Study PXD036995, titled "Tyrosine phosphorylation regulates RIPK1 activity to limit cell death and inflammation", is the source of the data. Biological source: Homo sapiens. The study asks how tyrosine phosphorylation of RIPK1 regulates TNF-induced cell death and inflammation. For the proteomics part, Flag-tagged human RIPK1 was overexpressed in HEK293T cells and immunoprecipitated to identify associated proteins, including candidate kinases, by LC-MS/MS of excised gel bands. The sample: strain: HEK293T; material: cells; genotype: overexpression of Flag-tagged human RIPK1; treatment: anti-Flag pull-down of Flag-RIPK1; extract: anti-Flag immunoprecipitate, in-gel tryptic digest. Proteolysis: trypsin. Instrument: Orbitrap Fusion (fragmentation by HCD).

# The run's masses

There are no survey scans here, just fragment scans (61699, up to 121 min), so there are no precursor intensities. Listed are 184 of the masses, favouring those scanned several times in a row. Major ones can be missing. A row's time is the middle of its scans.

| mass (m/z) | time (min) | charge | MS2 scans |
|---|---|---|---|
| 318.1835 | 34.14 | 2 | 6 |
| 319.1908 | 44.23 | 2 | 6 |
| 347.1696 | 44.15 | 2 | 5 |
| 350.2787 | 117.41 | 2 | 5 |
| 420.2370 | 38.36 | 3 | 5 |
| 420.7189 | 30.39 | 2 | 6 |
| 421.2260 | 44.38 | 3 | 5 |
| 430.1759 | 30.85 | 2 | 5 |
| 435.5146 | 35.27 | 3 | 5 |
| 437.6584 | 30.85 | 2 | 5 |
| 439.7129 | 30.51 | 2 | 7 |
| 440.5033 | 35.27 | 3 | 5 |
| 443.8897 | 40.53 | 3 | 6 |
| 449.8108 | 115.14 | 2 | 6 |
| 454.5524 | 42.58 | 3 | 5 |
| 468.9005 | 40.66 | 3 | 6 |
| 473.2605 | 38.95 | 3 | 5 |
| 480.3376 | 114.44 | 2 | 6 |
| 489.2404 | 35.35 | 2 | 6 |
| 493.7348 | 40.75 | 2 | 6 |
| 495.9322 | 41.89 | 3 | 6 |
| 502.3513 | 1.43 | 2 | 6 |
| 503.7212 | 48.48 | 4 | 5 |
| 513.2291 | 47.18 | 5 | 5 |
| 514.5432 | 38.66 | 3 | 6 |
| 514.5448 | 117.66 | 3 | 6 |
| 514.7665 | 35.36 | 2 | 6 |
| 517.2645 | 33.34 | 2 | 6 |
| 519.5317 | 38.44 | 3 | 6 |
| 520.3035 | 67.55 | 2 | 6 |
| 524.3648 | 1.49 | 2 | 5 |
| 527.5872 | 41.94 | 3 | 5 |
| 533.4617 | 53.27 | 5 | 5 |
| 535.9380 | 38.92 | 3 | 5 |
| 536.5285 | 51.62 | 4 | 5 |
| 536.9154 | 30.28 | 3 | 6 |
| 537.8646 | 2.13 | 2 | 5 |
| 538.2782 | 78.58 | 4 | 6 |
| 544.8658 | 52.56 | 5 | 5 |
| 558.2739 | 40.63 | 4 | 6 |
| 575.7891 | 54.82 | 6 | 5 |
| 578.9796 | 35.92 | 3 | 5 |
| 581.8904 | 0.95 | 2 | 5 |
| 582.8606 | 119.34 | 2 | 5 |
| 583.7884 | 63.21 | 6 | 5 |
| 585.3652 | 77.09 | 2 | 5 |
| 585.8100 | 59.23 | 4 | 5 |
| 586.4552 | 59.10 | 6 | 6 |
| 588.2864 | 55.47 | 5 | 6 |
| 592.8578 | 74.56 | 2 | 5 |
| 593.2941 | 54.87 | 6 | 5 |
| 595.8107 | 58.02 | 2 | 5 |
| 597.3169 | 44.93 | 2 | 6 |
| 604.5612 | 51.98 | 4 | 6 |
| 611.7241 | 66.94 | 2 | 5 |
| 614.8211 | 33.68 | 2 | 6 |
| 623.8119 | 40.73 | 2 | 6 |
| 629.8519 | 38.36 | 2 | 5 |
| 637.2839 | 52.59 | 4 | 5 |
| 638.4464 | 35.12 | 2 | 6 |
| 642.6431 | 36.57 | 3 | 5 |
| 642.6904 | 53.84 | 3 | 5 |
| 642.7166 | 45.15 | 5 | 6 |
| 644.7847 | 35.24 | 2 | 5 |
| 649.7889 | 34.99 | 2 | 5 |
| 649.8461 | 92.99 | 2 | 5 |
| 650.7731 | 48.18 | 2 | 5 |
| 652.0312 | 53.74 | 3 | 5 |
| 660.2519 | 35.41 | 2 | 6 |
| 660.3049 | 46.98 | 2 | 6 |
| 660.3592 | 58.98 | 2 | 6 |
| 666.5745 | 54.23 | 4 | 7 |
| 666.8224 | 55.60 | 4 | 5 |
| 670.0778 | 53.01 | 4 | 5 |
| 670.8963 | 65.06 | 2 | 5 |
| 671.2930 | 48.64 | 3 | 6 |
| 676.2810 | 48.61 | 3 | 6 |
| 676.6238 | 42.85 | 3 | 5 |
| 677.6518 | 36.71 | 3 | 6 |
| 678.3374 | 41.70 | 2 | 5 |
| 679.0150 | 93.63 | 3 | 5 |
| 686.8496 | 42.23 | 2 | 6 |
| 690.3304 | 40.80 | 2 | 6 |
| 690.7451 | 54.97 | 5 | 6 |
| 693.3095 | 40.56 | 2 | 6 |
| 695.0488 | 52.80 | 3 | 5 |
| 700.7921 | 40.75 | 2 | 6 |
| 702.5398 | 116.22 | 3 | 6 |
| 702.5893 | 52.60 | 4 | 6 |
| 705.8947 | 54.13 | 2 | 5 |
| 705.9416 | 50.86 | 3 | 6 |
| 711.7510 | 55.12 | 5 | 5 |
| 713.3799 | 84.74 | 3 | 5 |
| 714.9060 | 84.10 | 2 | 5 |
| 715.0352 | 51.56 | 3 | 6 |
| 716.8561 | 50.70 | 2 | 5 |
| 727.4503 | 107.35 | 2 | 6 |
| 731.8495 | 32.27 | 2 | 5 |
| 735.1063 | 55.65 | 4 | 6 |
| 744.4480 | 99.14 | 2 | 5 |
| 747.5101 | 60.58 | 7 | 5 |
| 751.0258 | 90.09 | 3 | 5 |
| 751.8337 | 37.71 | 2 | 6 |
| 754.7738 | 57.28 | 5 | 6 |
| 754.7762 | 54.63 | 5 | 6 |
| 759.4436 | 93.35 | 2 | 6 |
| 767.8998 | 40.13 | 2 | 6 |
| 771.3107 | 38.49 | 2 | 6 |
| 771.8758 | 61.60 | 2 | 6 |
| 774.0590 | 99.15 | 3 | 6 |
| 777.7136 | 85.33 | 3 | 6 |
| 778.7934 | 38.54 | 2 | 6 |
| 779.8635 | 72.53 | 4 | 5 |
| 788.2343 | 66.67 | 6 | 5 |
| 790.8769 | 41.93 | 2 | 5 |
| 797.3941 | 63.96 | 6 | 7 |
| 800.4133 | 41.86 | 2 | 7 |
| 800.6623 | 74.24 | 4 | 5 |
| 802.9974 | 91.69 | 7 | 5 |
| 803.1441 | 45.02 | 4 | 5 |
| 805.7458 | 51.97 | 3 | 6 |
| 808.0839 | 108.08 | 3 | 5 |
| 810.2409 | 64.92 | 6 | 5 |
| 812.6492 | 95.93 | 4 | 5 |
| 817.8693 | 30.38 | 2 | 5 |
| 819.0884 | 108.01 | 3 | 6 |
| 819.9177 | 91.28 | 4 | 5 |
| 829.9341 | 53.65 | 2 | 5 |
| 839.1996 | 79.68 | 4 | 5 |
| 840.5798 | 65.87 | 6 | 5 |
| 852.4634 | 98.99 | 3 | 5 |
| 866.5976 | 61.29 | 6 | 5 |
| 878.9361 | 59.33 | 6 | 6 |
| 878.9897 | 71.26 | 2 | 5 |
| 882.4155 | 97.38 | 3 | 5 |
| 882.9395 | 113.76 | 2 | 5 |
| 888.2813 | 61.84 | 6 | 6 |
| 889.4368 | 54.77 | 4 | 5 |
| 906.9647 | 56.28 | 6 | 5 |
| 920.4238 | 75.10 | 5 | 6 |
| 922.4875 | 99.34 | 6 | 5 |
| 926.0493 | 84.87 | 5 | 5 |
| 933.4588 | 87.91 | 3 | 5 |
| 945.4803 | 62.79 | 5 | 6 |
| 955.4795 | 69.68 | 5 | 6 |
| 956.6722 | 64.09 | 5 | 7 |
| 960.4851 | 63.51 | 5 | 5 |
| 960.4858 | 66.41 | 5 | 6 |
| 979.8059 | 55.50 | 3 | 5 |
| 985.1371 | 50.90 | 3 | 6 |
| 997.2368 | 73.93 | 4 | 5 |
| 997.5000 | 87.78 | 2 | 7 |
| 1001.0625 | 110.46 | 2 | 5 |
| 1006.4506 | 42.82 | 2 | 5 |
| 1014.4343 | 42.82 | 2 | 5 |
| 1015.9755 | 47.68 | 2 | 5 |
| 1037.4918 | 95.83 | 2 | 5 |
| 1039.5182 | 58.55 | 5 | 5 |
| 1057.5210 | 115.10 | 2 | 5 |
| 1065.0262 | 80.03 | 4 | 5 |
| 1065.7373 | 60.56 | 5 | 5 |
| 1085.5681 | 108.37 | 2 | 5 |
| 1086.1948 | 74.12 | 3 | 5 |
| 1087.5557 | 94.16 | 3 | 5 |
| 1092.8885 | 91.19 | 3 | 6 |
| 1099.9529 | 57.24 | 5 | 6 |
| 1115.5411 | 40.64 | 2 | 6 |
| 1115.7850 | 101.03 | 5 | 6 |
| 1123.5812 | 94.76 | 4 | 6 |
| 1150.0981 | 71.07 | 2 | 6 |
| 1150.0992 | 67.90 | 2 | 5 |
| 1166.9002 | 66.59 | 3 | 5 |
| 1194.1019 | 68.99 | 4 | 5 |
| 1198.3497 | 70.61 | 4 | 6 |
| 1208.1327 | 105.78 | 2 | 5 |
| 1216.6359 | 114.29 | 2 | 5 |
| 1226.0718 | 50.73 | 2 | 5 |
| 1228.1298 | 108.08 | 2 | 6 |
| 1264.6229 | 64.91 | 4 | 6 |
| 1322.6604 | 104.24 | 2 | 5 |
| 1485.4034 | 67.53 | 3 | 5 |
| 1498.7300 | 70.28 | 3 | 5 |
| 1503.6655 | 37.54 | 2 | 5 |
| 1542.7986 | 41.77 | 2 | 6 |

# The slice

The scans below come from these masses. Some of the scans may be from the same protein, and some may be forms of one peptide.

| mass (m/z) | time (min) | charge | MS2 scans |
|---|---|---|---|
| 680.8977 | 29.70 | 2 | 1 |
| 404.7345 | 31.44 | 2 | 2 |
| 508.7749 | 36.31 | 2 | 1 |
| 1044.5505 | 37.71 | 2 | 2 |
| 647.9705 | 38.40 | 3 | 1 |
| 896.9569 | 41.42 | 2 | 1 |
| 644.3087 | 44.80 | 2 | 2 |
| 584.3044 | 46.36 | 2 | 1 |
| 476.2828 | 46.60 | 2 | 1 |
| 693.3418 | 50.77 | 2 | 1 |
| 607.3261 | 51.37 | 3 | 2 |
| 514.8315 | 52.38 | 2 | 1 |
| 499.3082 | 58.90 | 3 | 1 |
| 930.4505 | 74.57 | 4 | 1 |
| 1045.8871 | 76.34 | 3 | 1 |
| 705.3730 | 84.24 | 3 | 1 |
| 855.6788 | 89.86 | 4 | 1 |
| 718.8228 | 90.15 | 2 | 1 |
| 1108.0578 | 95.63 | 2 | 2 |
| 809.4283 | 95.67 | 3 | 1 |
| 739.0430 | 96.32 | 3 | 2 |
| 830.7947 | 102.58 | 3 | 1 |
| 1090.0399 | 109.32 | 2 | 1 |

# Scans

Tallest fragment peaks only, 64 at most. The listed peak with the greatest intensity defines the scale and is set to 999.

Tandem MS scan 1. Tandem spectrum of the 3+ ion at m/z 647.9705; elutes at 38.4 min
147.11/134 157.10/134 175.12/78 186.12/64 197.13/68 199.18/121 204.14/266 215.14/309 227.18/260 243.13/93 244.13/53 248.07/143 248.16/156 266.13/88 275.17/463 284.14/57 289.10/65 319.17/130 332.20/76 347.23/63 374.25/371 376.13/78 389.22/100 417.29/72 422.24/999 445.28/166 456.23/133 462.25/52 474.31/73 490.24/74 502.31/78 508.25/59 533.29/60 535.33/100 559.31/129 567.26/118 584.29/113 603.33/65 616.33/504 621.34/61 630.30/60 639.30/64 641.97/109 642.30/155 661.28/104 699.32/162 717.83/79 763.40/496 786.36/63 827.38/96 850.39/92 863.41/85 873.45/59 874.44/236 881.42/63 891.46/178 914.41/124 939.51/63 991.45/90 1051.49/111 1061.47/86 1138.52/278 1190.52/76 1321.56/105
Candidate sequences:
* EIAGHIMEFSQDQHGSR, firm, 99%
From: Pumilio homolog 1 (PUM1, Q14671)
Annotated peaks: 175.12 [y(1)], 215.14 [a(2)], 243.13 [b(2)], 266.13 [internal AGH], 284.14 [y(5)-NH3(2+)], 319.17 [y(3)], 456.23 [y(4)], 490.24 [b(5)-H2O], 508.25 [b(5)], 567.26 [y(5)-NH3], 584.29 [y(5)], 603.33 [b(6)-H2O], 621.34 [b(6)], 641.97 [parent-H2O(3+)], 642.30 [parent-H2O(3+) isotope], 661.28 [y(11)(2+)], 699.32 [y(6)], 717.83 [y(12)(2+)], 786.36 [y(13)(2+)], 827.38 [y(7)], 850.39 [y(15)(2+)], 863.41 [b(8)-H2O], 881.42 [b(8)], 914.41 [y(8)], 1061.47 [y(9)], 1190.52 [y(10)], 1321.56 [y(11)]

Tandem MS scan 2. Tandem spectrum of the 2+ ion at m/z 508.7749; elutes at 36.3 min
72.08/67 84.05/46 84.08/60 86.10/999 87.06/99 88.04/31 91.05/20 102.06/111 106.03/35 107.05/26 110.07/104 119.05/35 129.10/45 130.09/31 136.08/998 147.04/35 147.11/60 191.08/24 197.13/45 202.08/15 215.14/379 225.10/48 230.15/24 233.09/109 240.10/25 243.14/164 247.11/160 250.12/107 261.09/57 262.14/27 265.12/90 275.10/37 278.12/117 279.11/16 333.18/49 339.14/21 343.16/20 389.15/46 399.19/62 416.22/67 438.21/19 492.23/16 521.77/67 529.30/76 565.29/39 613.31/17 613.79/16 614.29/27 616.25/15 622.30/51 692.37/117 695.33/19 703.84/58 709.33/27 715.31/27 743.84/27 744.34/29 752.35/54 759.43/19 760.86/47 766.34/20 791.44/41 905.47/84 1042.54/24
Candidate sequences:
* TKDNPGSIGK, good, 90%
From: Kinesin-like protein KIF26A (KIF26A, Q9ULI4)
Annotated peaks: 84.08 [imm(K-NH3)], 86.10 [imm(L/I)], 87.06 [imm(N)], 88.04 [imm(D)], 129.10 [y(1)-H2O], 130.09 [y(1)-NH3], 147.11 [y(1)], 230.15 [b(2)], 613.31 [b(6)]

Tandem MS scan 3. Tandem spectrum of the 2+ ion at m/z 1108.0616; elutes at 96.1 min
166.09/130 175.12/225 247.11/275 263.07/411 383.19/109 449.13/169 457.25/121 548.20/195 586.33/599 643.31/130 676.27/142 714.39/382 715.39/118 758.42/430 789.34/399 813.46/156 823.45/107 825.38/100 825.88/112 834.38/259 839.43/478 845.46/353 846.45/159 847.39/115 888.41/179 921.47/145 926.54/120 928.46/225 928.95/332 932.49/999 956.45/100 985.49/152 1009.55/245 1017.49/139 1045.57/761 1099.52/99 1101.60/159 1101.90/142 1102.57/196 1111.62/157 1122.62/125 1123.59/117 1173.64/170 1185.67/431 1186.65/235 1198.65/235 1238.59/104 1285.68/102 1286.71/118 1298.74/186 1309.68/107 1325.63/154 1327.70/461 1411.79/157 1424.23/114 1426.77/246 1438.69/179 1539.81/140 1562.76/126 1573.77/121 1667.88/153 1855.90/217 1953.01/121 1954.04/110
Candidate sequences:
* VM[Oxidation]LPGQC[Carbamidomethyl]QYLGLPVADYFK, firm, 99%
From: ERI1 exoribonuclease 3 (ERI3, O43414)
Annotated peaks: 247.11 [b(2)], 457.25 [b(4)], 643.31 [y(5)], 839.43 [y(7)], 928.46 [y(16)(2+)], 928.95 [y(16)(2+) isotope], 1009.55 [y(9)], 1122.62 [y(10)], 1285.68 [y(11)], 1573.77 [y(13)], 1855.90 [y(16)]

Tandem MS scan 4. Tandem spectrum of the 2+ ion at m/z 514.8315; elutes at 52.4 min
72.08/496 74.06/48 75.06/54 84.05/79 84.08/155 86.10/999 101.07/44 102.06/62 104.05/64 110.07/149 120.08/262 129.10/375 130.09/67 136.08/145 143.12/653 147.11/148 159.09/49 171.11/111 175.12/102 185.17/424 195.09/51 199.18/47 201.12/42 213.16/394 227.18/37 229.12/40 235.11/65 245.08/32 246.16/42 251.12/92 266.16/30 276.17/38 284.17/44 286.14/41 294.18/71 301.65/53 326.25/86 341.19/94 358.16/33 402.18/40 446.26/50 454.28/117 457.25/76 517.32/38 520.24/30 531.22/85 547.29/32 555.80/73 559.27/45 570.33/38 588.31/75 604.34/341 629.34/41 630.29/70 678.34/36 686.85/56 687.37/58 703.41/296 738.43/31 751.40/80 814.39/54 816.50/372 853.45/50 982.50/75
Candidate sequences:
* VLLVSTLQR, firm, 98%
From: Tectonin beta-propeller repeat-containing protein 2 (TECPR2, O15040)
Annotated peaks: 72.08 [imm(V)], 74.06 [imm(T)], 84.05 [imm(Q-NH3)], 86.10 [imm(L/I)], 101.07 [imm(Q)], 175.12 [y(1)], 185.17 [a(2)], 199.18 [internal LL-CO], 213.16 [b(2)], 227.18 [internal LL], 326.25 [b(3)], 517.32 [y(4)], 604.34 [y(5)], 703.41 [y(6)], 816.50 [y(7)]

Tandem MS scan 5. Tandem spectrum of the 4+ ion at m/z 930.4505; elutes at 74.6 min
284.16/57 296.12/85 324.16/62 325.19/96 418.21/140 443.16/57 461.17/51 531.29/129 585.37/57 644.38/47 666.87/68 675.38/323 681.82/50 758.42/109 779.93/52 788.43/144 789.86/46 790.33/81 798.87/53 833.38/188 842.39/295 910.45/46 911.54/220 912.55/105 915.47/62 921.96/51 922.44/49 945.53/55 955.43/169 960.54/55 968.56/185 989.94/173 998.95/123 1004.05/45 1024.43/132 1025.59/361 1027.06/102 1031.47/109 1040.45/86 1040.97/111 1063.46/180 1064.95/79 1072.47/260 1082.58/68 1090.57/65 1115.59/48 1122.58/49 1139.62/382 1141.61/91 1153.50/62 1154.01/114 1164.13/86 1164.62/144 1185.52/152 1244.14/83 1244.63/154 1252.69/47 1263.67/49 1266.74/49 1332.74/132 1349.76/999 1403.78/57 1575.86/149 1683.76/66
Candidate sequences:
* M[Oxidation]TEQHFPHPIQSFSPESM[Oxidation]PEPLNGPINILGEGR, firm, 99%
From: Phosphoribosylformylglycinamidine synthase (PFAS, O15067)
Annotated peaks: 324.16 [internal PEP], 325.19 [internal PLN], 418.21 [y(4)], 461.17 [internal PESM[Oxidation]], 531.29 [y(5)], 644.38 [y(6)], 666.87 [y(13)-NH3(2+)], 675.38 [y(13)(2+)], 681.82 [b(11)(2+)], 758.42 [y(7)], 788.43 [y(15)(2+)], 790.33 [b(6)], 798.87 [b(13)(2+)], 833.38 [b(14)-H2O(2+)], 842.39 [b(14)(2+)], 955.43 [b(16)(2+)], 968.56 [y(9)], 989.94 [b(17)-H2O(2+)], 998.95 [b(17)(2+)], 1024.43 [b(8)], 1063.46 [b(18)-H2O(2+)], 1072.47 [b(18)(2+)], 1139.62 [y(11)], 1185.52 [b(20)(2+)], 1332.74 [y(13)-NH3], 1349.76 [y(13)], 1575.86 [y(15)], 1683.76 [b(14)]

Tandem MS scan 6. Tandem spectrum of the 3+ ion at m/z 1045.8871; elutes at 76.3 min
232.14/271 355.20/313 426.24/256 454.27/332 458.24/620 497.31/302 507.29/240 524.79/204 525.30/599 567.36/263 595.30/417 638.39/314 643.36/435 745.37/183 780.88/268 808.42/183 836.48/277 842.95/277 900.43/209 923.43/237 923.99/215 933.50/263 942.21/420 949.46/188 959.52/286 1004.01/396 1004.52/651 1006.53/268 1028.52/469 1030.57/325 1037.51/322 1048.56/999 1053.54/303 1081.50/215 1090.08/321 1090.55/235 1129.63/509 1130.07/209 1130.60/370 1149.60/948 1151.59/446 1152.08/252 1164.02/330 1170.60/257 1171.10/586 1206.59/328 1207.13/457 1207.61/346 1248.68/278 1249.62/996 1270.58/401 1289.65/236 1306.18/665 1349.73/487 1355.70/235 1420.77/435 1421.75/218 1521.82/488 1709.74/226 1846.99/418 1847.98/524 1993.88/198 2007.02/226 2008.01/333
Candidate sequences:
* APGSLVISAYAVC[Carbamidomethyl]PDITATVTPDLKHPEGR, firm, 99%
From: Phosphoribosylformylglycinamidine synthase (PFAS, O15067)
Annotated peaks: 232.14 [y(2)], 355.20 [internal PGSL], 426.24 [b(5)], 454.27 [internal PDLK], 458.24 [y(4)], 497.31 [a(6)], 507.29 [b(6)-H2O], 524.79 [y(9)(2+)], 525.30 [b(6)], 567.36 [internal PGSLVI], 595.30 [y(5)], 638.39 [b(7)], 836.48 [y(7)], 923.99 [y(17)(2+)], 933.50 [y(8)-H2O], 959.52 [b(10)], 1004.01 [y(18)(2+)], 1004.52 [y(18)(2+) isotope], 1030.57 [b(11)], 1048.56 [y(9)], 1053.54 [y(19)(2+)], 1129.63 [b(12)], 1149.60 [y(10)], 1170.60 [y(21)(2+)], 1171.10 [y(21)(2+) isotope], 1248.68 [y(11)], 1249.62 [y(23)(2+)], 1289.65 [b(13)], 1306.18 [y(24)(2+)], 1349.73 [y(12)], 1355.70 [y(25)(2+)], 1420.77 [y(13)], 1521.82 [y(14)], 1846.99 [y(17)], 1847.98 [y(17) isotope], 2007.02 [y(18)], 2008.01 [y(18) isotope]

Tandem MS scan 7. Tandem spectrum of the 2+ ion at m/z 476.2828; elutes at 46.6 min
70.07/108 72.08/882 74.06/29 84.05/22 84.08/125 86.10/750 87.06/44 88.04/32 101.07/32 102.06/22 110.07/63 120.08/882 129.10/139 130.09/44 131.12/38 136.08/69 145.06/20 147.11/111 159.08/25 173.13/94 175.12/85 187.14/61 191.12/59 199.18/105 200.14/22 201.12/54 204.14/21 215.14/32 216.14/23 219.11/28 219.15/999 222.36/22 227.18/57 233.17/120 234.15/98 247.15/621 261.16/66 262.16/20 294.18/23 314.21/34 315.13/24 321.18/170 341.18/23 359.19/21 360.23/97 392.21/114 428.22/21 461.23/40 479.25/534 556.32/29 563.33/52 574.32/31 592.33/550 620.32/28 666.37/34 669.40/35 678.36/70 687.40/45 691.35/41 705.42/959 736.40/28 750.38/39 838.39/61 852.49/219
Candidate sequences:
* VFLISASSK, firm, 99%
From: Ran-binding protein 3 (RANBP3, Q9H6Z4)
Annotated peaks: 72.08 [imm(V)], 84.08 [imm(K-NH3)], 86.10 [imm(L/I)], 120.08 [imm(F)], 129.10 [y(1)-H2O], 130.09 [y(1)-NH3], 147.11 [y(1)], 159.08 [internal SA], 173.13 [internal IS-CO], 199.18 [internal LI-CO], 201.12 [internal IS], 216.14 [y(2)-H2O], 219.15 [a(2)], 227.18 [internal LI], 233.17 [internal FL-CO], 234.15 [y(2)], 247.15 [b(2)], 261.16 [internal FL], 314.21 [internal LIS], 321.18 [y(3)], 359.19 [internal ISAS], 360.23 [b(3)], 392.21 [y(4)], 461.23 [y(5)-H2O], 479.25 [y(5)], 574.32 [y(6)-H2O], 592.33 [y(6)], 687.40 [y(7)-H2O], 705.42 [y(7)], 852.49 [y(8)]

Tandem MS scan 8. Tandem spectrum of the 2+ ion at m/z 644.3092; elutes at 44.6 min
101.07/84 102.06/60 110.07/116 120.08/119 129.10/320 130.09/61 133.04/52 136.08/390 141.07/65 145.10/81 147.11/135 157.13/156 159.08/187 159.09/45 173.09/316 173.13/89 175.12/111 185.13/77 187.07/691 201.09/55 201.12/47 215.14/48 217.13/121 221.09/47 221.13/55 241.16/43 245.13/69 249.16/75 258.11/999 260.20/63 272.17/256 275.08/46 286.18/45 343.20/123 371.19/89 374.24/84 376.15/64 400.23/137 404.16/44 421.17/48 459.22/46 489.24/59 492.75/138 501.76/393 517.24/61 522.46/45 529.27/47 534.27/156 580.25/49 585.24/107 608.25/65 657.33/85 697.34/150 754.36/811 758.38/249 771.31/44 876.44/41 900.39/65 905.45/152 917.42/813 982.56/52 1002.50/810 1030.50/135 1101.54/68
Candidate sequences:
* GEALYGYC[Carbamidomethyl]NLK, firm, 99%
From: Zinc finger CCCH-type antiviral protein 1-like (ZC3HAV1L, Q96H79)
Annotated peaks: 102.06 [imm(E)], 129.10 [y(1)-H2O], 130.09 [y(1)-NH3], 133.04 [imm(C(cam))], 136.08 [imm(Y)], 147.11 [y(1)], 157.13 [internal AL-CO], 159.08 [a(2)], 173.09 [internal EA-CO], 185.13 [internal AL], 187.07 [b(2)], 201.09 [internal EA], 221.09 [internal YG], 258.11 [b(3)], 260.20 [y(2)], 275.08 [internal C[Carbamidomethyl]N], 343.20 [a(4)], 371.19 [b(4)], 374.24 [y(3)], 459.22 [y(7)(2+)], 517.24 [y(4)-NH3], 534.27 [y(4)], 697.34 [y(5)], 754.36 [y(6)], 900.39 [y(7)-NH3], 917.42 [y(7)], 1030.50 [y(8)], 1101.54 [y(9)]

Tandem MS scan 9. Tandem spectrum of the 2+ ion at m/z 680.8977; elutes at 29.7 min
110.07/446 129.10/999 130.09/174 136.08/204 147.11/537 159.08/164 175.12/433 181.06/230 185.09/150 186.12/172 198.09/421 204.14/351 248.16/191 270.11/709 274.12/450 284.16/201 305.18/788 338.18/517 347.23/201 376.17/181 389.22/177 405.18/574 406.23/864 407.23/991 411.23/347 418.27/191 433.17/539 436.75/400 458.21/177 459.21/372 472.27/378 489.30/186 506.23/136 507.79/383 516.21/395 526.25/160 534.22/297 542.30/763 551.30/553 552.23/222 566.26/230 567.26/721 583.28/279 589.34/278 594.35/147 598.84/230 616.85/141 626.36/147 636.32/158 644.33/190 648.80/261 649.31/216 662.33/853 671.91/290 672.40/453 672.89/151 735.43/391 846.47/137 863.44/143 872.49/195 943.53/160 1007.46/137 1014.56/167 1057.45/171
Candidate sequences:
* RSHQLIHAASLK, firm, 99%
From: Zinc finger CCCH-type antiviral protein 1-like (ZC3HAV1L, Q96H79)
Annotated peaks: 110.07 [imm(H)], 129.10 [y(1)-H2O], 130.09 [y(1)-NH3], 147.11 [y(1)], 347.23 [y(3)], 418.27 [y(4)], 436.75 [b(7)(2+)], 472.27 [b(8)(2+)], 489.30 [y(5)], 507.79 [b(9)(2+)], 542.30 [b(10)-H2O(2+)], 551.30 [b(10)(2+)], 598.84 [b(11)-H2O(2+)], 626.36 [y(6)], 735.43 [b(6)], 872.49 [b(7)], 943.53 [b(8)], 1014.56 [b(9)]

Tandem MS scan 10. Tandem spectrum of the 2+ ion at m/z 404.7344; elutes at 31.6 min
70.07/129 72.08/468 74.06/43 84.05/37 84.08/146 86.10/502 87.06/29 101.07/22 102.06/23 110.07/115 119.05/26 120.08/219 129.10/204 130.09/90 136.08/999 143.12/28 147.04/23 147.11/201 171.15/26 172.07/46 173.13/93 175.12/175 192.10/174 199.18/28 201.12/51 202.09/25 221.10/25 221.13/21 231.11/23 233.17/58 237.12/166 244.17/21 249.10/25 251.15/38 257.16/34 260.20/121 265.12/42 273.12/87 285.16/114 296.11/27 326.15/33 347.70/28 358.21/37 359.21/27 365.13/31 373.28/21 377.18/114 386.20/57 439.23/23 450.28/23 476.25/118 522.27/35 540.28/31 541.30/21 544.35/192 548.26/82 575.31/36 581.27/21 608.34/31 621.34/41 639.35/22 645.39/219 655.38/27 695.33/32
Candidate sequences:
* YTGNIIK, firm, 99%
From: Serine palmitoyltransferase 2 (SPTLC2, O15270)
Annotated peaks: 74.06 [imm(T)], 84.08 [imm(K-NH3)], 86.10 [imm(L/I)], 87.06 [imm(N)], 129.10 [y(1)-H2O], 130.09 [y(1)-NH3], 136.08 [imm(Y)], 147.11 [y(1)], 172.07 [internal GN], 237.12 [a(2)], 244.17 [y(4)(2+)], 260.20 [y(2)], 265.12 [b(2)], 273.12 [internal TGN], 285.16 [internal GNI], 373.28 [y(3)], 544.35 [y(5)], 645.39 [y(6)]

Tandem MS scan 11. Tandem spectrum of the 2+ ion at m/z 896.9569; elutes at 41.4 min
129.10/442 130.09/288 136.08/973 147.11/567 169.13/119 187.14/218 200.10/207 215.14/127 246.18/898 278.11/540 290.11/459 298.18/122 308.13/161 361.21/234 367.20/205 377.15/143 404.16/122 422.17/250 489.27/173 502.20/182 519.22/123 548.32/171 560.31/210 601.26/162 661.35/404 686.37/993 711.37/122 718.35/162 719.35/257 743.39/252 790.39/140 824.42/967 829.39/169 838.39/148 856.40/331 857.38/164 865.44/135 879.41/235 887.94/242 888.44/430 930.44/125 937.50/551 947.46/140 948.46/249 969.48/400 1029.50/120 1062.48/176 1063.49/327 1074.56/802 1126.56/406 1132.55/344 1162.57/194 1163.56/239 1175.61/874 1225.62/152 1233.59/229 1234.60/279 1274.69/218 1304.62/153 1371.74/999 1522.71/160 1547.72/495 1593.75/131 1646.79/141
Candidate sequences:
* GSYNPVTHIYTAQDVK, firm, 99%
From: Beta-hexosaminidase subunit alpha (HEXA, P06865)
Annotated peaks: 129.10 [y(1)-H2O], 130.09 [y(1)-NH3], 136.08 [imm(Y)], 147.11 [y(1)], 200.10 [internal AQ], 246.18 [y(2)], 278.11 [internal YN], 290.11 [b(3)-H2O], 298.18 [internal PVT], 308.13 [b(3)], 361.21 [y(3)], 404.16 [b(4)-H2O], 422.17 [b(4)], 489.27 [y(4)], 502.20 [b(5)-NH3], 519.22 [b(5)], 548.32 [internal PVTHI], 560.31 [y(5)], 601.26 [b(6)-NH3], 661.35 [y(6)], 686.37 [y(12)(2+)], 743.39 [y(13)(2+)], 824.42 [y(7)], 838.39 [b(8)-H2O], 856.40 [b(8)], 887.94 [parent-H2O(2+)], 888.44 [parent-NH3(2+)], 937.50 [y(8)], 969.48 [b(9)], 1074.56 [y(9)], 1132.55 [b(10)], 1175.61 [y(10)], 1233.59 [b(11)], 1234.60 [b(11) isotope], 1274.69 [y(11)], 1304.62 [b(12)], 1371.74 [y(12)], 1547.72 [b(14)], 1646.79 [b(15)]

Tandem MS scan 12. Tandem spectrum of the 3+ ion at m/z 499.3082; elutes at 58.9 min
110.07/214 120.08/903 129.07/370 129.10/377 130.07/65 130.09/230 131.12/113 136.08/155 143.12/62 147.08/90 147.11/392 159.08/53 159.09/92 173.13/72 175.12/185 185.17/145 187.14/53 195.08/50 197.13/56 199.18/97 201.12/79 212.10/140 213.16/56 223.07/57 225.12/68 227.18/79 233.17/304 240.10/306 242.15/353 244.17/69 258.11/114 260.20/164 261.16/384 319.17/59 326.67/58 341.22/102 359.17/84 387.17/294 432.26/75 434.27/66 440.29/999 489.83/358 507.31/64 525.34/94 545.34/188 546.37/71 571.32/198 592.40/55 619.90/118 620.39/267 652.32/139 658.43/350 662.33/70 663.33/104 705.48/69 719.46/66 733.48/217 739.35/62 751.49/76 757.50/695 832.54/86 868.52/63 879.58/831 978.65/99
Candidate sequences:
* EQFLVPGRPVILK, firm, 99%
From: Bifunctional peptidase and arginyl-hydroxylase JMJD5 (KDM8, Q8N371)
Annotated peaks: 120.08 [imm(F)], 129.10 [y(1)-H2O], 130.09 [y(1)-NH3], 147.11 [y(1)], 185.17 [internal LV-CO], 187.14 [y(3)(2+)], 197.13 [internal VP], 199.18 [internal IL-CO], 213.16 [internal LV], 227.18 [internal IL], 233.17 [internal FL-CO], 240.10 [b(2)-H2O], 258.11 [b(2)], 260.20 [y(2)], 261.16 [internal FL], 387.17 [b(3)-H2O], 440.29 [y(8)(2+)], 489.83 [y(9)(2+)], 507.31 [internal PGRPV], 546.37 [y(10)(2+)], 619.90 [y(11)(2+)], 879.58 [y(8)], 978.65 [y(9)]

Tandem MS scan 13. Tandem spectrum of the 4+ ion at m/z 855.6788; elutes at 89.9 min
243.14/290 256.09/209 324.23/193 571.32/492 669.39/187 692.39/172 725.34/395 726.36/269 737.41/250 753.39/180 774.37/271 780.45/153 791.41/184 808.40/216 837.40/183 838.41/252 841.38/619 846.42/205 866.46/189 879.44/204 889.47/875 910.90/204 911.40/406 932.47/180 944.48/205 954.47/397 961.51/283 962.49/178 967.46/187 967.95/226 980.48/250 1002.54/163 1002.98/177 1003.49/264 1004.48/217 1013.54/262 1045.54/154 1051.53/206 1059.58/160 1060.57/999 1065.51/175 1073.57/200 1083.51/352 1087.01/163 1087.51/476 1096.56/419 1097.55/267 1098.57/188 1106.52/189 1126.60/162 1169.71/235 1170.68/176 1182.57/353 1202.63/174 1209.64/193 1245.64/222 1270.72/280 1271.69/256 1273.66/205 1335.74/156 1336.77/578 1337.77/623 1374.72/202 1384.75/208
Candidate sequences:
* LPELQGVETELC[Carbamidomethyl]YNVNWTAEALPSAEETKK, good, 90%
From: Phosphoribosylformylglycinamidine synthase (PFAS, O15067)
Annotated peaks: 737.41 [b(7)], 866.46 [b(8)], 889.47 [y(8)], 944.48 [y(17)(2+)], 1002.54 [y(9)], 1073.57 [y(10)], 1096.56 [b(10)], 1202.63 [y(11)], 1209.64 [b(11)], 1273.66 [y(12)], 1374.72 [y(13)]

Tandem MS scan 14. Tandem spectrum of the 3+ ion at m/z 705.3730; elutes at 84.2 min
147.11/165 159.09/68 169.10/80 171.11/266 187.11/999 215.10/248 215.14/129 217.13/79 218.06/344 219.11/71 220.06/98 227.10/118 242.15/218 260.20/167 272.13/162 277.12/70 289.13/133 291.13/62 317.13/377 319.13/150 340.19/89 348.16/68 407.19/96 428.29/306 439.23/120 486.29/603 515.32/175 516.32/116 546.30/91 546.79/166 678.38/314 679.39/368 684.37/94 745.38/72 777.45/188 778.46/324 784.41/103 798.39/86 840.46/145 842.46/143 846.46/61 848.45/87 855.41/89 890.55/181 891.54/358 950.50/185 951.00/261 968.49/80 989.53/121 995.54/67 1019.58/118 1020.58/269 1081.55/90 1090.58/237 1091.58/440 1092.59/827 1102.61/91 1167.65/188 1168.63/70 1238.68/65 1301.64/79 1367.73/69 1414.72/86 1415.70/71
Candidate sequences:
* DVGYLAQHQLFDQIPELK, firm, 99%
From: Bifunctional peptidase and arginyl-hydroxylase JMJD5 (KDM8, Q8N371)
Annotated peaks: 147.11 [y(1)], 187.11 [a(2)], 215.10 [b(2)], 260.20 [y(2)], 272.13 [b(3)], 340.19 [internal IPE], 486.29 [y(4)], 684.37 [y(11)(2+)], 840.46 [y(14)(2+)], 842.46 [y(7)], 950.50 [y(16)(2+)], 951.00 [y(16)(2+) isotope], 989.53 [y(8)], 1102.61 [y(9)], 1367.73 [y(11)]
Further peaks fit a co-eluting peptide: GLAFELVYSPAIK [z=2] - 171.11 [b(2)], 242.15 [b(3)], 428.29 [y(4)], 678.38 [y(6)], 777.45 [y(7)], 1019.58 [y(9)]

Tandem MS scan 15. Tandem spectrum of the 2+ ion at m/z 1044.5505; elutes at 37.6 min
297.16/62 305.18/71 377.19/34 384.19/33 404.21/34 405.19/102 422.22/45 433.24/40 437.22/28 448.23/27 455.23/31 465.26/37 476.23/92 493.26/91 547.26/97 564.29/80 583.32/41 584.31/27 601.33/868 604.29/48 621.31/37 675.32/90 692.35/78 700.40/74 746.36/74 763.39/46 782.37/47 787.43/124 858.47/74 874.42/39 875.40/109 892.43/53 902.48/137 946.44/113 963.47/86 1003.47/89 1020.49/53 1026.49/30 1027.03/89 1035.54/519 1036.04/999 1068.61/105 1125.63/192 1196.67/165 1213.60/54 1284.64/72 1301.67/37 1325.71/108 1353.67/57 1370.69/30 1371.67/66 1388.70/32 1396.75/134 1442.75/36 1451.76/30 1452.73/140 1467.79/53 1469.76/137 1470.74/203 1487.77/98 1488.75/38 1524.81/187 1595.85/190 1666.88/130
Candidate sequences:
* QGVHAAGAAEAGPLASVPAQSAK, firm, 99%
From: Zinc finger CCCH-type antiviral protein 1-like (ZC3HAV1L, Q96H79)
Annotated peaks: 297.16 [internal PAQ], 305.18 [y(3)], 384.19 [internal PAQS], 404.21 [b(4)-H2O], 405.19 [b(4)-NH3], 422.22 [b(4)], 433.24 [y(4)], 455.23 [internal PAQSA], 465.26 [a(5)], 476.23 [b(5)-NH3], 493.26 [b(5)], 547.26 [b(6)-NH3], 564.29 [b(6)], 583.32 [y(6)-H2O], 584.31 [y(6)-NH3], 601.33 [y(6)], 604.29 [b(7)-NH3], 621.31 [b(7)], 675.32 [b(8)-NH3], 692.35 [b(8)], 700.40 [y(7)], 746.36 [b(9)-NH3], 763.39 [b(9)], 787.43 [y(8)], 858.47 [y(9)], 874.42 [b(10)-H2O], 875.40 [b(10)-NH3], 892.43 [b(10)], 902.48 [y(20)(2+)], 946.44 [b(11)-NH3], 963.47 [b(11)], 1003.47 [b(12)-NH3], 1020.49 [b(12)], 1035.54 [parent-H2O(2+)], 1036.04 [parent-NH3(2+)], 1068.61 [y(11)], 1125.63 [y(12)], 1196.67 [y(13)], 1213.60 [b(14)-NH3], 1284.64 [b(15)-NH3], 1301.67 [b(15)], 1325.71 [y(14)], 1370.69 [b(16)-H2O], 1371.67 [b(16)-NH3], 1388.70 [b(16)], 1396.75 [y(15)], 1467.79 [y(16)], 1469.76 [b(17)-H2O], 1470.74 [b(17)-NH3], 1487.77 [b(17)], 1524.81 [y(17)], 1595.85 [y(18)], 1666.88 [y(19)]

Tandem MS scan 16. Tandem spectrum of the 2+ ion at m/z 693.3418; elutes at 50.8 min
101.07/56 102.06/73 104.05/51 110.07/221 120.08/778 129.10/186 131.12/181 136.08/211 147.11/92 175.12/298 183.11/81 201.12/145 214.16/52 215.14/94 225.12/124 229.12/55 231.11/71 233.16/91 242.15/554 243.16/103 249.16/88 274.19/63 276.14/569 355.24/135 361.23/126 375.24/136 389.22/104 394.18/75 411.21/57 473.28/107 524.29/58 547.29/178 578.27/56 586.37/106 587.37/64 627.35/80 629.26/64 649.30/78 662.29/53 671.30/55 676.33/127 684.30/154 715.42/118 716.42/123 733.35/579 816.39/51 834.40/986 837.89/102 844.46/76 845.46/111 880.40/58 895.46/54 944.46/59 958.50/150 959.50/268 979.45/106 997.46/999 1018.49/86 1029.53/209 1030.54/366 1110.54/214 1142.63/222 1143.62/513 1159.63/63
Candidate sequences:
* AGFLYTGEGDTVR, firm, 99%
From: E3 ubiquitin-protein ligase XIAP (XIAP, P98170)
Annotated peaks: 101.07 [a(2)], 102.06 [imm(E)], 120.08 [imm(F)], 136.08 [imm(Y)], 175.12 [y(1)], 183.11 [internal TV-H2O], 201.12 [internal TV], 274.19 [y(2)], 276.14 [b(3)], 361.23 [a(4)], 375.24 [y(3)], 389.22 [b(4)], 547.29 [y(5)], 649.30 [y(12)-NH3(2+)], 676.33 [y(6)], 733.35 [y(7)], 816.39 [y(8)-H2O], 834.40 [y(8)], 979.45 [y(9)-H2O], 997.46 [y(9)], 1110.54 [y(10)]
Further peaks fit a co-eluting peptide: LQLANEEIAQVR [z=2] - 242.15 [b(2)], 355.24 [b(3)], 473.28 [y(4)], 586.37 [y(5)], 844.46 [y(7)], 958.50 [y(8)], 1029.53 [y(9)], 1142.63 [y(10)]

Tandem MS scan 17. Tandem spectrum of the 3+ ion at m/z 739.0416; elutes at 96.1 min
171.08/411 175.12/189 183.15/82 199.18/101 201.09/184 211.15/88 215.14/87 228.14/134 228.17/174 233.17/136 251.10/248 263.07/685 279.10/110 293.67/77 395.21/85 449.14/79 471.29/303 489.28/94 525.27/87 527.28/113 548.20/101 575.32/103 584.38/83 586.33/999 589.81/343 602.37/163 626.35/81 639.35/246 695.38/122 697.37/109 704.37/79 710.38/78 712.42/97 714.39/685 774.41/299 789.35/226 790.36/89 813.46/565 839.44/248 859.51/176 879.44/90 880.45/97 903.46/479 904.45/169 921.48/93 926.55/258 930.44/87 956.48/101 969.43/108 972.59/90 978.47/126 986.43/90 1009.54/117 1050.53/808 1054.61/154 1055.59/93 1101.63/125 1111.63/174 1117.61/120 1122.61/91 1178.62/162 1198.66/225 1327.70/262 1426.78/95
Same neutral mass as scan 3, at another charge and at about the same time. Recurring here: scan 3's y(7), y(9) and y(10).
Candidate sequences:
* VM[Oxidation]LPGQC[Carbamidomethyl]QYLGLPVADYFK, tentative, 60%
* DYYAHKVKSLMASLTNMSR, speculative, 5%
Different peptides fit this precursor.
From: ERI1 exoribonuclease 3 (ERI3, O43414), if the peptide is right
Annotated peaks for the first candidate: 839.44 [y(7)], 1009.54 [y(9)], 1122.61 [y(10)]
Further peaks fit a co-eluting peptide: AEVKFEGDTLVNR [z=2] - 175.12 [y(1)], 201.09 [b(2)], 575.32 [b(5)], 602.37 [y(5)], 774.41 [y(7)], 903.46 [y(8)], 1050.53 [y(9)], 1178.62 [y(10)]

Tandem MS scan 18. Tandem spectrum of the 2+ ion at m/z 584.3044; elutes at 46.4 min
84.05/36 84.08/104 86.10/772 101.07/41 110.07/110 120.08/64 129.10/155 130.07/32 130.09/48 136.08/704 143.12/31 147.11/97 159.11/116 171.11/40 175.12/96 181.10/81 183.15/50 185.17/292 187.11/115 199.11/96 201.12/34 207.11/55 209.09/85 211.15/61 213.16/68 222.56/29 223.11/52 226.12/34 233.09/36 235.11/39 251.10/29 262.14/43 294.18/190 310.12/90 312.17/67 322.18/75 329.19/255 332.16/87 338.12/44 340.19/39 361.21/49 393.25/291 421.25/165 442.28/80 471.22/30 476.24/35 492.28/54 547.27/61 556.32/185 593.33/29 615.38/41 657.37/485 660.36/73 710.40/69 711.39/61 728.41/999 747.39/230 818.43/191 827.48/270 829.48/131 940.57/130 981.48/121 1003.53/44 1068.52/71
Candidate sequences:
* VSYASLADVDK, firm, 99%
From: Mitochondrial 10-formyltetrahydrofolate dehydrogenase (ALDH1L2, Q3SY69)
Annotated peaks: 84.08 [imm(K-NH3)], 86.10 [imm(L/I)], 129.10 [y(1)-H2O], 130.09 [y(1)-NH3], 136.08 [imm(Y)], 147.11 [y(1)], 159.11 [a(2)], 187.11 [b(2)], 262.14 [y(2)], 322.18 [a(3)], 332.16 [b(3)-H2O], 361.21 [y(3)], 476.24 [y(4)], 547.27 [y(5)], 660.36 [y(6)], 747.39 [y(7)], 818.43 [y(8)], 981.48 [y(9)], 1068.52 [y(10)]

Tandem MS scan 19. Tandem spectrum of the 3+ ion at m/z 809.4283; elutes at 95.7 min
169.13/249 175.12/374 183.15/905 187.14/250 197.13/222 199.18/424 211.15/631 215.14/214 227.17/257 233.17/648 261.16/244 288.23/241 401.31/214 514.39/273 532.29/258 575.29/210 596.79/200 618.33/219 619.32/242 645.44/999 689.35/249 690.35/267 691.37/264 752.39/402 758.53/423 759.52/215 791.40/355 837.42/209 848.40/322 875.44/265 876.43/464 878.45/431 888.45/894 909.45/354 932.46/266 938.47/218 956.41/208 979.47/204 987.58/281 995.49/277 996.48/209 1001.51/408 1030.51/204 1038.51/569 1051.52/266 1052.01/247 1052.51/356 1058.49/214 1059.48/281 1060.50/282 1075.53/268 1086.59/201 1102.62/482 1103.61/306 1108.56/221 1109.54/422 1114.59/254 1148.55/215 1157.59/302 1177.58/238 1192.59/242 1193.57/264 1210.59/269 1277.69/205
Candidate sequences:
* IPLGFYYGHTYILPWESELK, good, 90%
From: Dual E2 ubiquitin-conjugating enzyme/E3 ubiquitin-protein ligase BIRC6 (BIRC6, Q9NR09)
Annotated peaks: 183.15 [a(2)], 211.15 [b(2)], 575.29 [b(10)(2+)], 791.40 [y(6)], 888.45 [y(7)], 1001.51 [y(8)], 1030.51 [b(9)-H2O], 1052.01 [y(17)(2+)], 1052.51 [y(17)(2+) isotope], 1108.56 [y(18)(2+)], 1148.55 [y(19)-NH3(2+)], 1277.69 [y(10)]

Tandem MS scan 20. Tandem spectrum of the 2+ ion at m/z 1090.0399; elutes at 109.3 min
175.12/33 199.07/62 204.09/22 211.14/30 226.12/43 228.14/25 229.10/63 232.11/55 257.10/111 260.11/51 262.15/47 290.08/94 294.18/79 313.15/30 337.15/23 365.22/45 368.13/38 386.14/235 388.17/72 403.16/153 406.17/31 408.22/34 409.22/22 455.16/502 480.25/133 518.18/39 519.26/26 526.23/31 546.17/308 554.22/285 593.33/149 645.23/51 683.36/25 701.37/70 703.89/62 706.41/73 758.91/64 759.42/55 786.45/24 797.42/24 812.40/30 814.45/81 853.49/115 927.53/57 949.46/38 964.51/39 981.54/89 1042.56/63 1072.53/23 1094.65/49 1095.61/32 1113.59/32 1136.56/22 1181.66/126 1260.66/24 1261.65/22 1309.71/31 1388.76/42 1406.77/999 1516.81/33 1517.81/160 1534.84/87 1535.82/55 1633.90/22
Candidate sequences:
* C[Pyro-carbamidomethyl]IEC[Carbamidomethyl]VQPQSLQFIIDAFK, fair, 75%
From: Pumilio homolog 1 (PUM1, Q14671) (or a close relative), if the peptide is right
Annotated peaks: 226.12 [internal QP], 228.14 [internal VQ], 229.10 [a(2)], 232.11 [internal C[Carbamidomethyl]V-CO], 257.10 [b(2)], 260.11 [internal C[Carbamidomethyl]V], 290.08 [internal EC[Carbamidomethyl]], 294.18 [y(2)], 313.15 [internal PQS], 365.22 [y(3)], 368.13 [b(3)-H2O], 386.14 [b(3)], 388.17 [internal C[Carbamidomethyl]VQ], 403.16 [internal IEC[Carbamidomethyl]], 480.25 [y(4)], 518.18 [a(4)], 546.17 [b(4)], 593.33 [y(5)], 645.23 [b(5)], 701.37 [internal PQSLQF], 703.89 [y(12)(2+)], 706.41 [y(6)], 758.91 [y(13)-H2O(2+)], 853.49 [y(7)], 964.51 [y(8)-NH3], 981.54 [y(8)], 1094.65 [y(9)], 1181.66 [y(10)], 1309.71 [y(11)], 1388.76 [y(12)-H2O], 1406.77 [y(12)], 1516.81 [y(13)-H2O], 1517.81 [y(13)-NH3], 1534.84 [y(13)], 1633.90 [y(14)]

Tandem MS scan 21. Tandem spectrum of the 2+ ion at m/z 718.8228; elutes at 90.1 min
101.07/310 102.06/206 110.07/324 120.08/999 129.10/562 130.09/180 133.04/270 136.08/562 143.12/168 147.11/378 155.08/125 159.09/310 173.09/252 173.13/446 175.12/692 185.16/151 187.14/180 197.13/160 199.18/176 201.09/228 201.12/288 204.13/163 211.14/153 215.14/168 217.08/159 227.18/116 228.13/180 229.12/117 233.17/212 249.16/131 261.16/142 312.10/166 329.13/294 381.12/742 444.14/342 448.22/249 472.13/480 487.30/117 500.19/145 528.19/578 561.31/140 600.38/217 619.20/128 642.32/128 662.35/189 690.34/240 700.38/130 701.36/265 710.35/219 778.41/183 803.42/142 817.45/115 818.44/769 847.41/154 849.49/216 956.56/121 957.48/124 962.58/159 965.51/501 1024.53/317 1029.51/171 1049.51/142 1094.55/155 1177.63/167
Candidate sequences:
* C[Pyro-carbamidomethyl]PAC[Carbamidomethyl]FVGTITGDR, fair, 70%
From: Phosphoribosylformylglycinamidine synthase (PFAS, O15067), if the peptide is right
Annotated peaks: 120.08 [imm(F)], 133.04 [imm(C(cam))], 175.12 [y(1)], 312.10 [b(3)], 329.13 [internal PAC[Carbamidomethyl]], 444.14 [a(4)], 448.22 [y(4)], 472.13 [b(4)], 561.31 [y(5)], 619.20 [b(5)], 662.35 [y(6)], 701.36 [y(7)-H2O], 818.44 [y(8)], 965.51 [y(9)]

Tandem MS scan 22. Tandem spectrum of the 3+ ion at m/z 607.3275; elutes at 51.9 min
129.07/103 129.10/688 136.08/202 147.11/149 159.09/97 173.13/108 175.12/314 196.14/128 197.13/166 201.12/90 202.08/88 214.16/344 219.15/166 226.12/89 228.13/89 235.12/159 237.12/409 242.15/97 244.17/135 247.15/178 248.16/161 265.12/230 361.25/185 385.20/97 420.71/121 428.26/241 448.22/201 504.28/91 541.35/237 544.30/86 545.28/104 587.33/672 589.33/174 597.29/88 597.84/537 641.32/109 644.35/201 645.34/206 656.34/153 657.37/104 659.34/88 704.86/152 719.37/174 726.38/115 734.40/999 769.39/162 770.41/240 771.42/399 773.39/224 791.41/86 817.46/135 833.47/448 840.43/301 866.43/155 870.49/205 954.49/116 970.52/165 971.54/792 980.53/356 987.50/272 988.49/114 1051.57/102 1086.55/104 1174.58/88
Candidate sequences:
* KDPATQQAFVFGQNLR, good, 90%
From: Ran-binding protein 3 (RANBP3, Q9H6Z4)
Annotated peaks: 175.12 [y(1)], 226.12 [b(2)-H2O], 385.20 [b(7)(2+)], 420.71 [b(8)(2+)], 587.33 [y(5)], 641.32 [b(6)], 734.40 [y(6)], 769.39 [b(7)], 833.47 [y(7)], 840.43 [b(8)], 980.53 [y(8)], 987.50 [b(9)], 1051.57 [y(9)], 1086.55 [b(10)]

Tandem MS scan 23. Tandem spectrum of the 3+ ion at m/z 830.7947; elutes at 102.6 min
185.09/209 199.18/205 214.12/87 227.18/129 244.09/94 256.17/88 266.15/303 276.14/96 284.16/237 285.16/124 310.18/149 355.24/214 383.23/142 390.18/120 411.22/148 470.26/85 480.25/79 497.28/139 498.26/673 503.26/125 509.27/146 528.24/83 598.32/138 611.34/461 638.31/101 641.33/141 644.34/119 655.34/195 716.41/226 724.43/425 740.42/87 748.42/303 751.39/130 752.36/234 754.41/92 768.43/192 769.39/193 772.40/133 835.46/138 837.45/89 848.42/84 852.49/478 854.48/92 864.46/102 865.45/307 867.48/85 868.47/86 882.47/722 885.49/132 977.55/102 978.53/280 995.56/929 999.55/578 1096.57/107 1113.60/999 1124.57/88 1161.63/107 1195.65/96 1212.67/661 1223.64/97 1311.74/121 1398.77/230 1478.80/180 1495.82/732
Candidate sequences:
* LLQDQGLNIPSVVNFQIISTYK, firm, 99%
From: Zinc finger CCCH-type antiviral protein 1-like (ZC3HAV1L, Q96H79)
Annotated peaks: 185.09 [internal PS], 199.18 [a(2)], 214.12 [internal VN], 227.18 [b(2)], 244.09 [internal QD], 266.15 [internal PSV-H2O], 276.14 [internal FQ], 284.16 [internal PSV], 285.16 [internal GLN], 310.18 [y(2)], 355.24 [b(3)], 383.23 [internal PSVV], 390.18 [internal NFQ], 411.22 [y(3)], 470.26 [b(4)], 480.25 [y(4)-H2O], 498.26 [y(4)], 503.26 [internal NFQI], 598.32 [b(5)], 611.34 [y(5)], 638.31 [b(6)-NH3], 644.34 [internal PSVVNF], 655.34 [b(6)], 724.43 [y(6)], 748.42 [y(13)(2+)], 768.43 [b(7)], 835.46 [y(7)-NH3], 852.49 [y(7)], 854.48 [a(8)], 864.46 [b(8)-H2O], 865.45 [b(8)-NH3], 882.47 [b(8)], 977.55 [b(9)-H2O], 978.53 [b(9)-NH3], 995.56 [b(9)], 999.55 [y(8)], 1096.57 [y(9)-NH3], 1113.60 [y(9)], 1161.63 [b(11)-H2O], 1195.65 [y(10)-NH3], 1212.67 [y(10)], 1311.74 [y(11)], 1398.77 [y(12)], 1478.80 [y(13)-NH3], 1495.82 [y(13)]

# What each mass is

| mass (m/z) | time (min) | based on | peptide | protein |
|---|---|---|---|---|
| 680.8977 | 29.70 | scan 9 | RSHQLIHAASLK | ZC3HAV1L |
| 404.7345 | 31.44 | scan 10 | YTGNIIK | SPTLC2 |
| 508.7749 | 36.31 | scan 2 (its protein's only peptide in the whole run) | TKDNPGSIGK | KIF26A (rests on one peptide) |
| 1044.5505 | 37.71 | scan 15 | QGVHAAGAAEAGPLASVPAQSAK | ZC3HAV1L |
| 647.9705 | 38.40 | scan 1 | EIAGHIMEFSQDQHGSR | PUM1 |
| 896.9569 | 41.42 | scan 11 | GSYNPVTHIYTAQDVK | HEXA |
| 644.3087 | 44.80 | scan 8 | GEALYGYC[Carbamidomethyl]NLK | ZC3HAV1L |
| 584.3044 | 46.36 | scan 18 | VSYASLADVDK | ALDH1L2 |
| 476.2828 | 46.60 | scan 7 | VFLISASSK | RANBP3 |
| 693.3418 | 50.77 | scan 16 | AGFLYTGEGDTVR | XIAP |
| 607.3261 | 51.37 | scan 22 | KDPATQQAFVFGQNLR | RANBP3 |
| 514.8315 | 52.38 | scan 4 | VLLVSTLQR | TECPR2 |
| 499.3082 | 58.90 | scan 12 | EQFLVPGRPVILK | KDM8 |
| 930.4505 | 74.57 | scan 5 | M[Oxidation]TEQHFPHPIQSFSPESM[Oxidation]PEPLNGPINILGEGR | PFAS |
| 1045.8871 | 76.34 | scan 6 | APGSLVISAYAVC[Carbamidomethyl]PDITATVTPDLKHPEGR | PFAS |
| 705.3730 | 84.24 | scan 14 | DVGYLAQHQLFDQIPELK | KDM8 |
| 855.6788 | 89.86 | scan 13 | LPELQGVETELC[Carbamidomethyl]YNVNWTAEALPSAEETKK | PFAS |
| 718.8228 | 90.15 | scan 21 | C[Pyro-carbamidomethyl]PAC[Carbamidomethyl]FVGTITGDR (uncertain) | PFAS, if the peptide is right |
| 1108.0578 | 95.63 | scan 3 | VM[Oxidation]LPGQC[Carbamidomethyl]QYLGLPVADYFK | ERI3 |
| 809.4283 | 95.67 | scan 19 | IPLGFYYGHTYILPWESELK | BIRC6 |
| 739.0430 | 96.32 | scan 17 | VM[Oxidation]LPGQC[Carbamidomethyl]QYLGLPVADYFK (uncertain) | ERI3, if the peptide is right |
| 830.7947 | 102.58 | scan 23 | LLQDQGLNIPSVVNFQIISTYK | ZC3HAV1L |
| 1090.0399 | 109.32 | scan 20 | C[Pyro-carbamidomethyl]IEC[Carbamidomethyl]VQPQSLQFIIDAFK (uncertain) | PUM1 (or a close relative), if the peptide is right |

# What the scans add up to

- Scans 5, 6 and 13: 3 peptides of Phosphoribosylformylglycinamidine synthase (PFAS, O15067). These scans cover residues 30-59, 149-181 and 819-848 of its 1338 residues. Scan 21 may belong here too.
- Scans 7 and 22: 2 peptides of Ran-binding protein 3 (RANBP3, Q9H6Z4). These scans cover residues 252-267 and 487-495 of its 567 residues.
- Scans 8, 9, 15 and 23: 4 peptides of Zinc finger CCCH-type antiviral protein 1-like (ZC3HAV1L, Q96H79). These scans cover residues 175-185, 209-242 and 269-291 of its 300 residues.
- Scans 12 and 14: 2 peptides of Bifunctional peptidase and arginyl-hydroxylase JMJD5 (KDM8, Q8N371). These scans cover residues 197-209 and 269-286 of its 416 residues.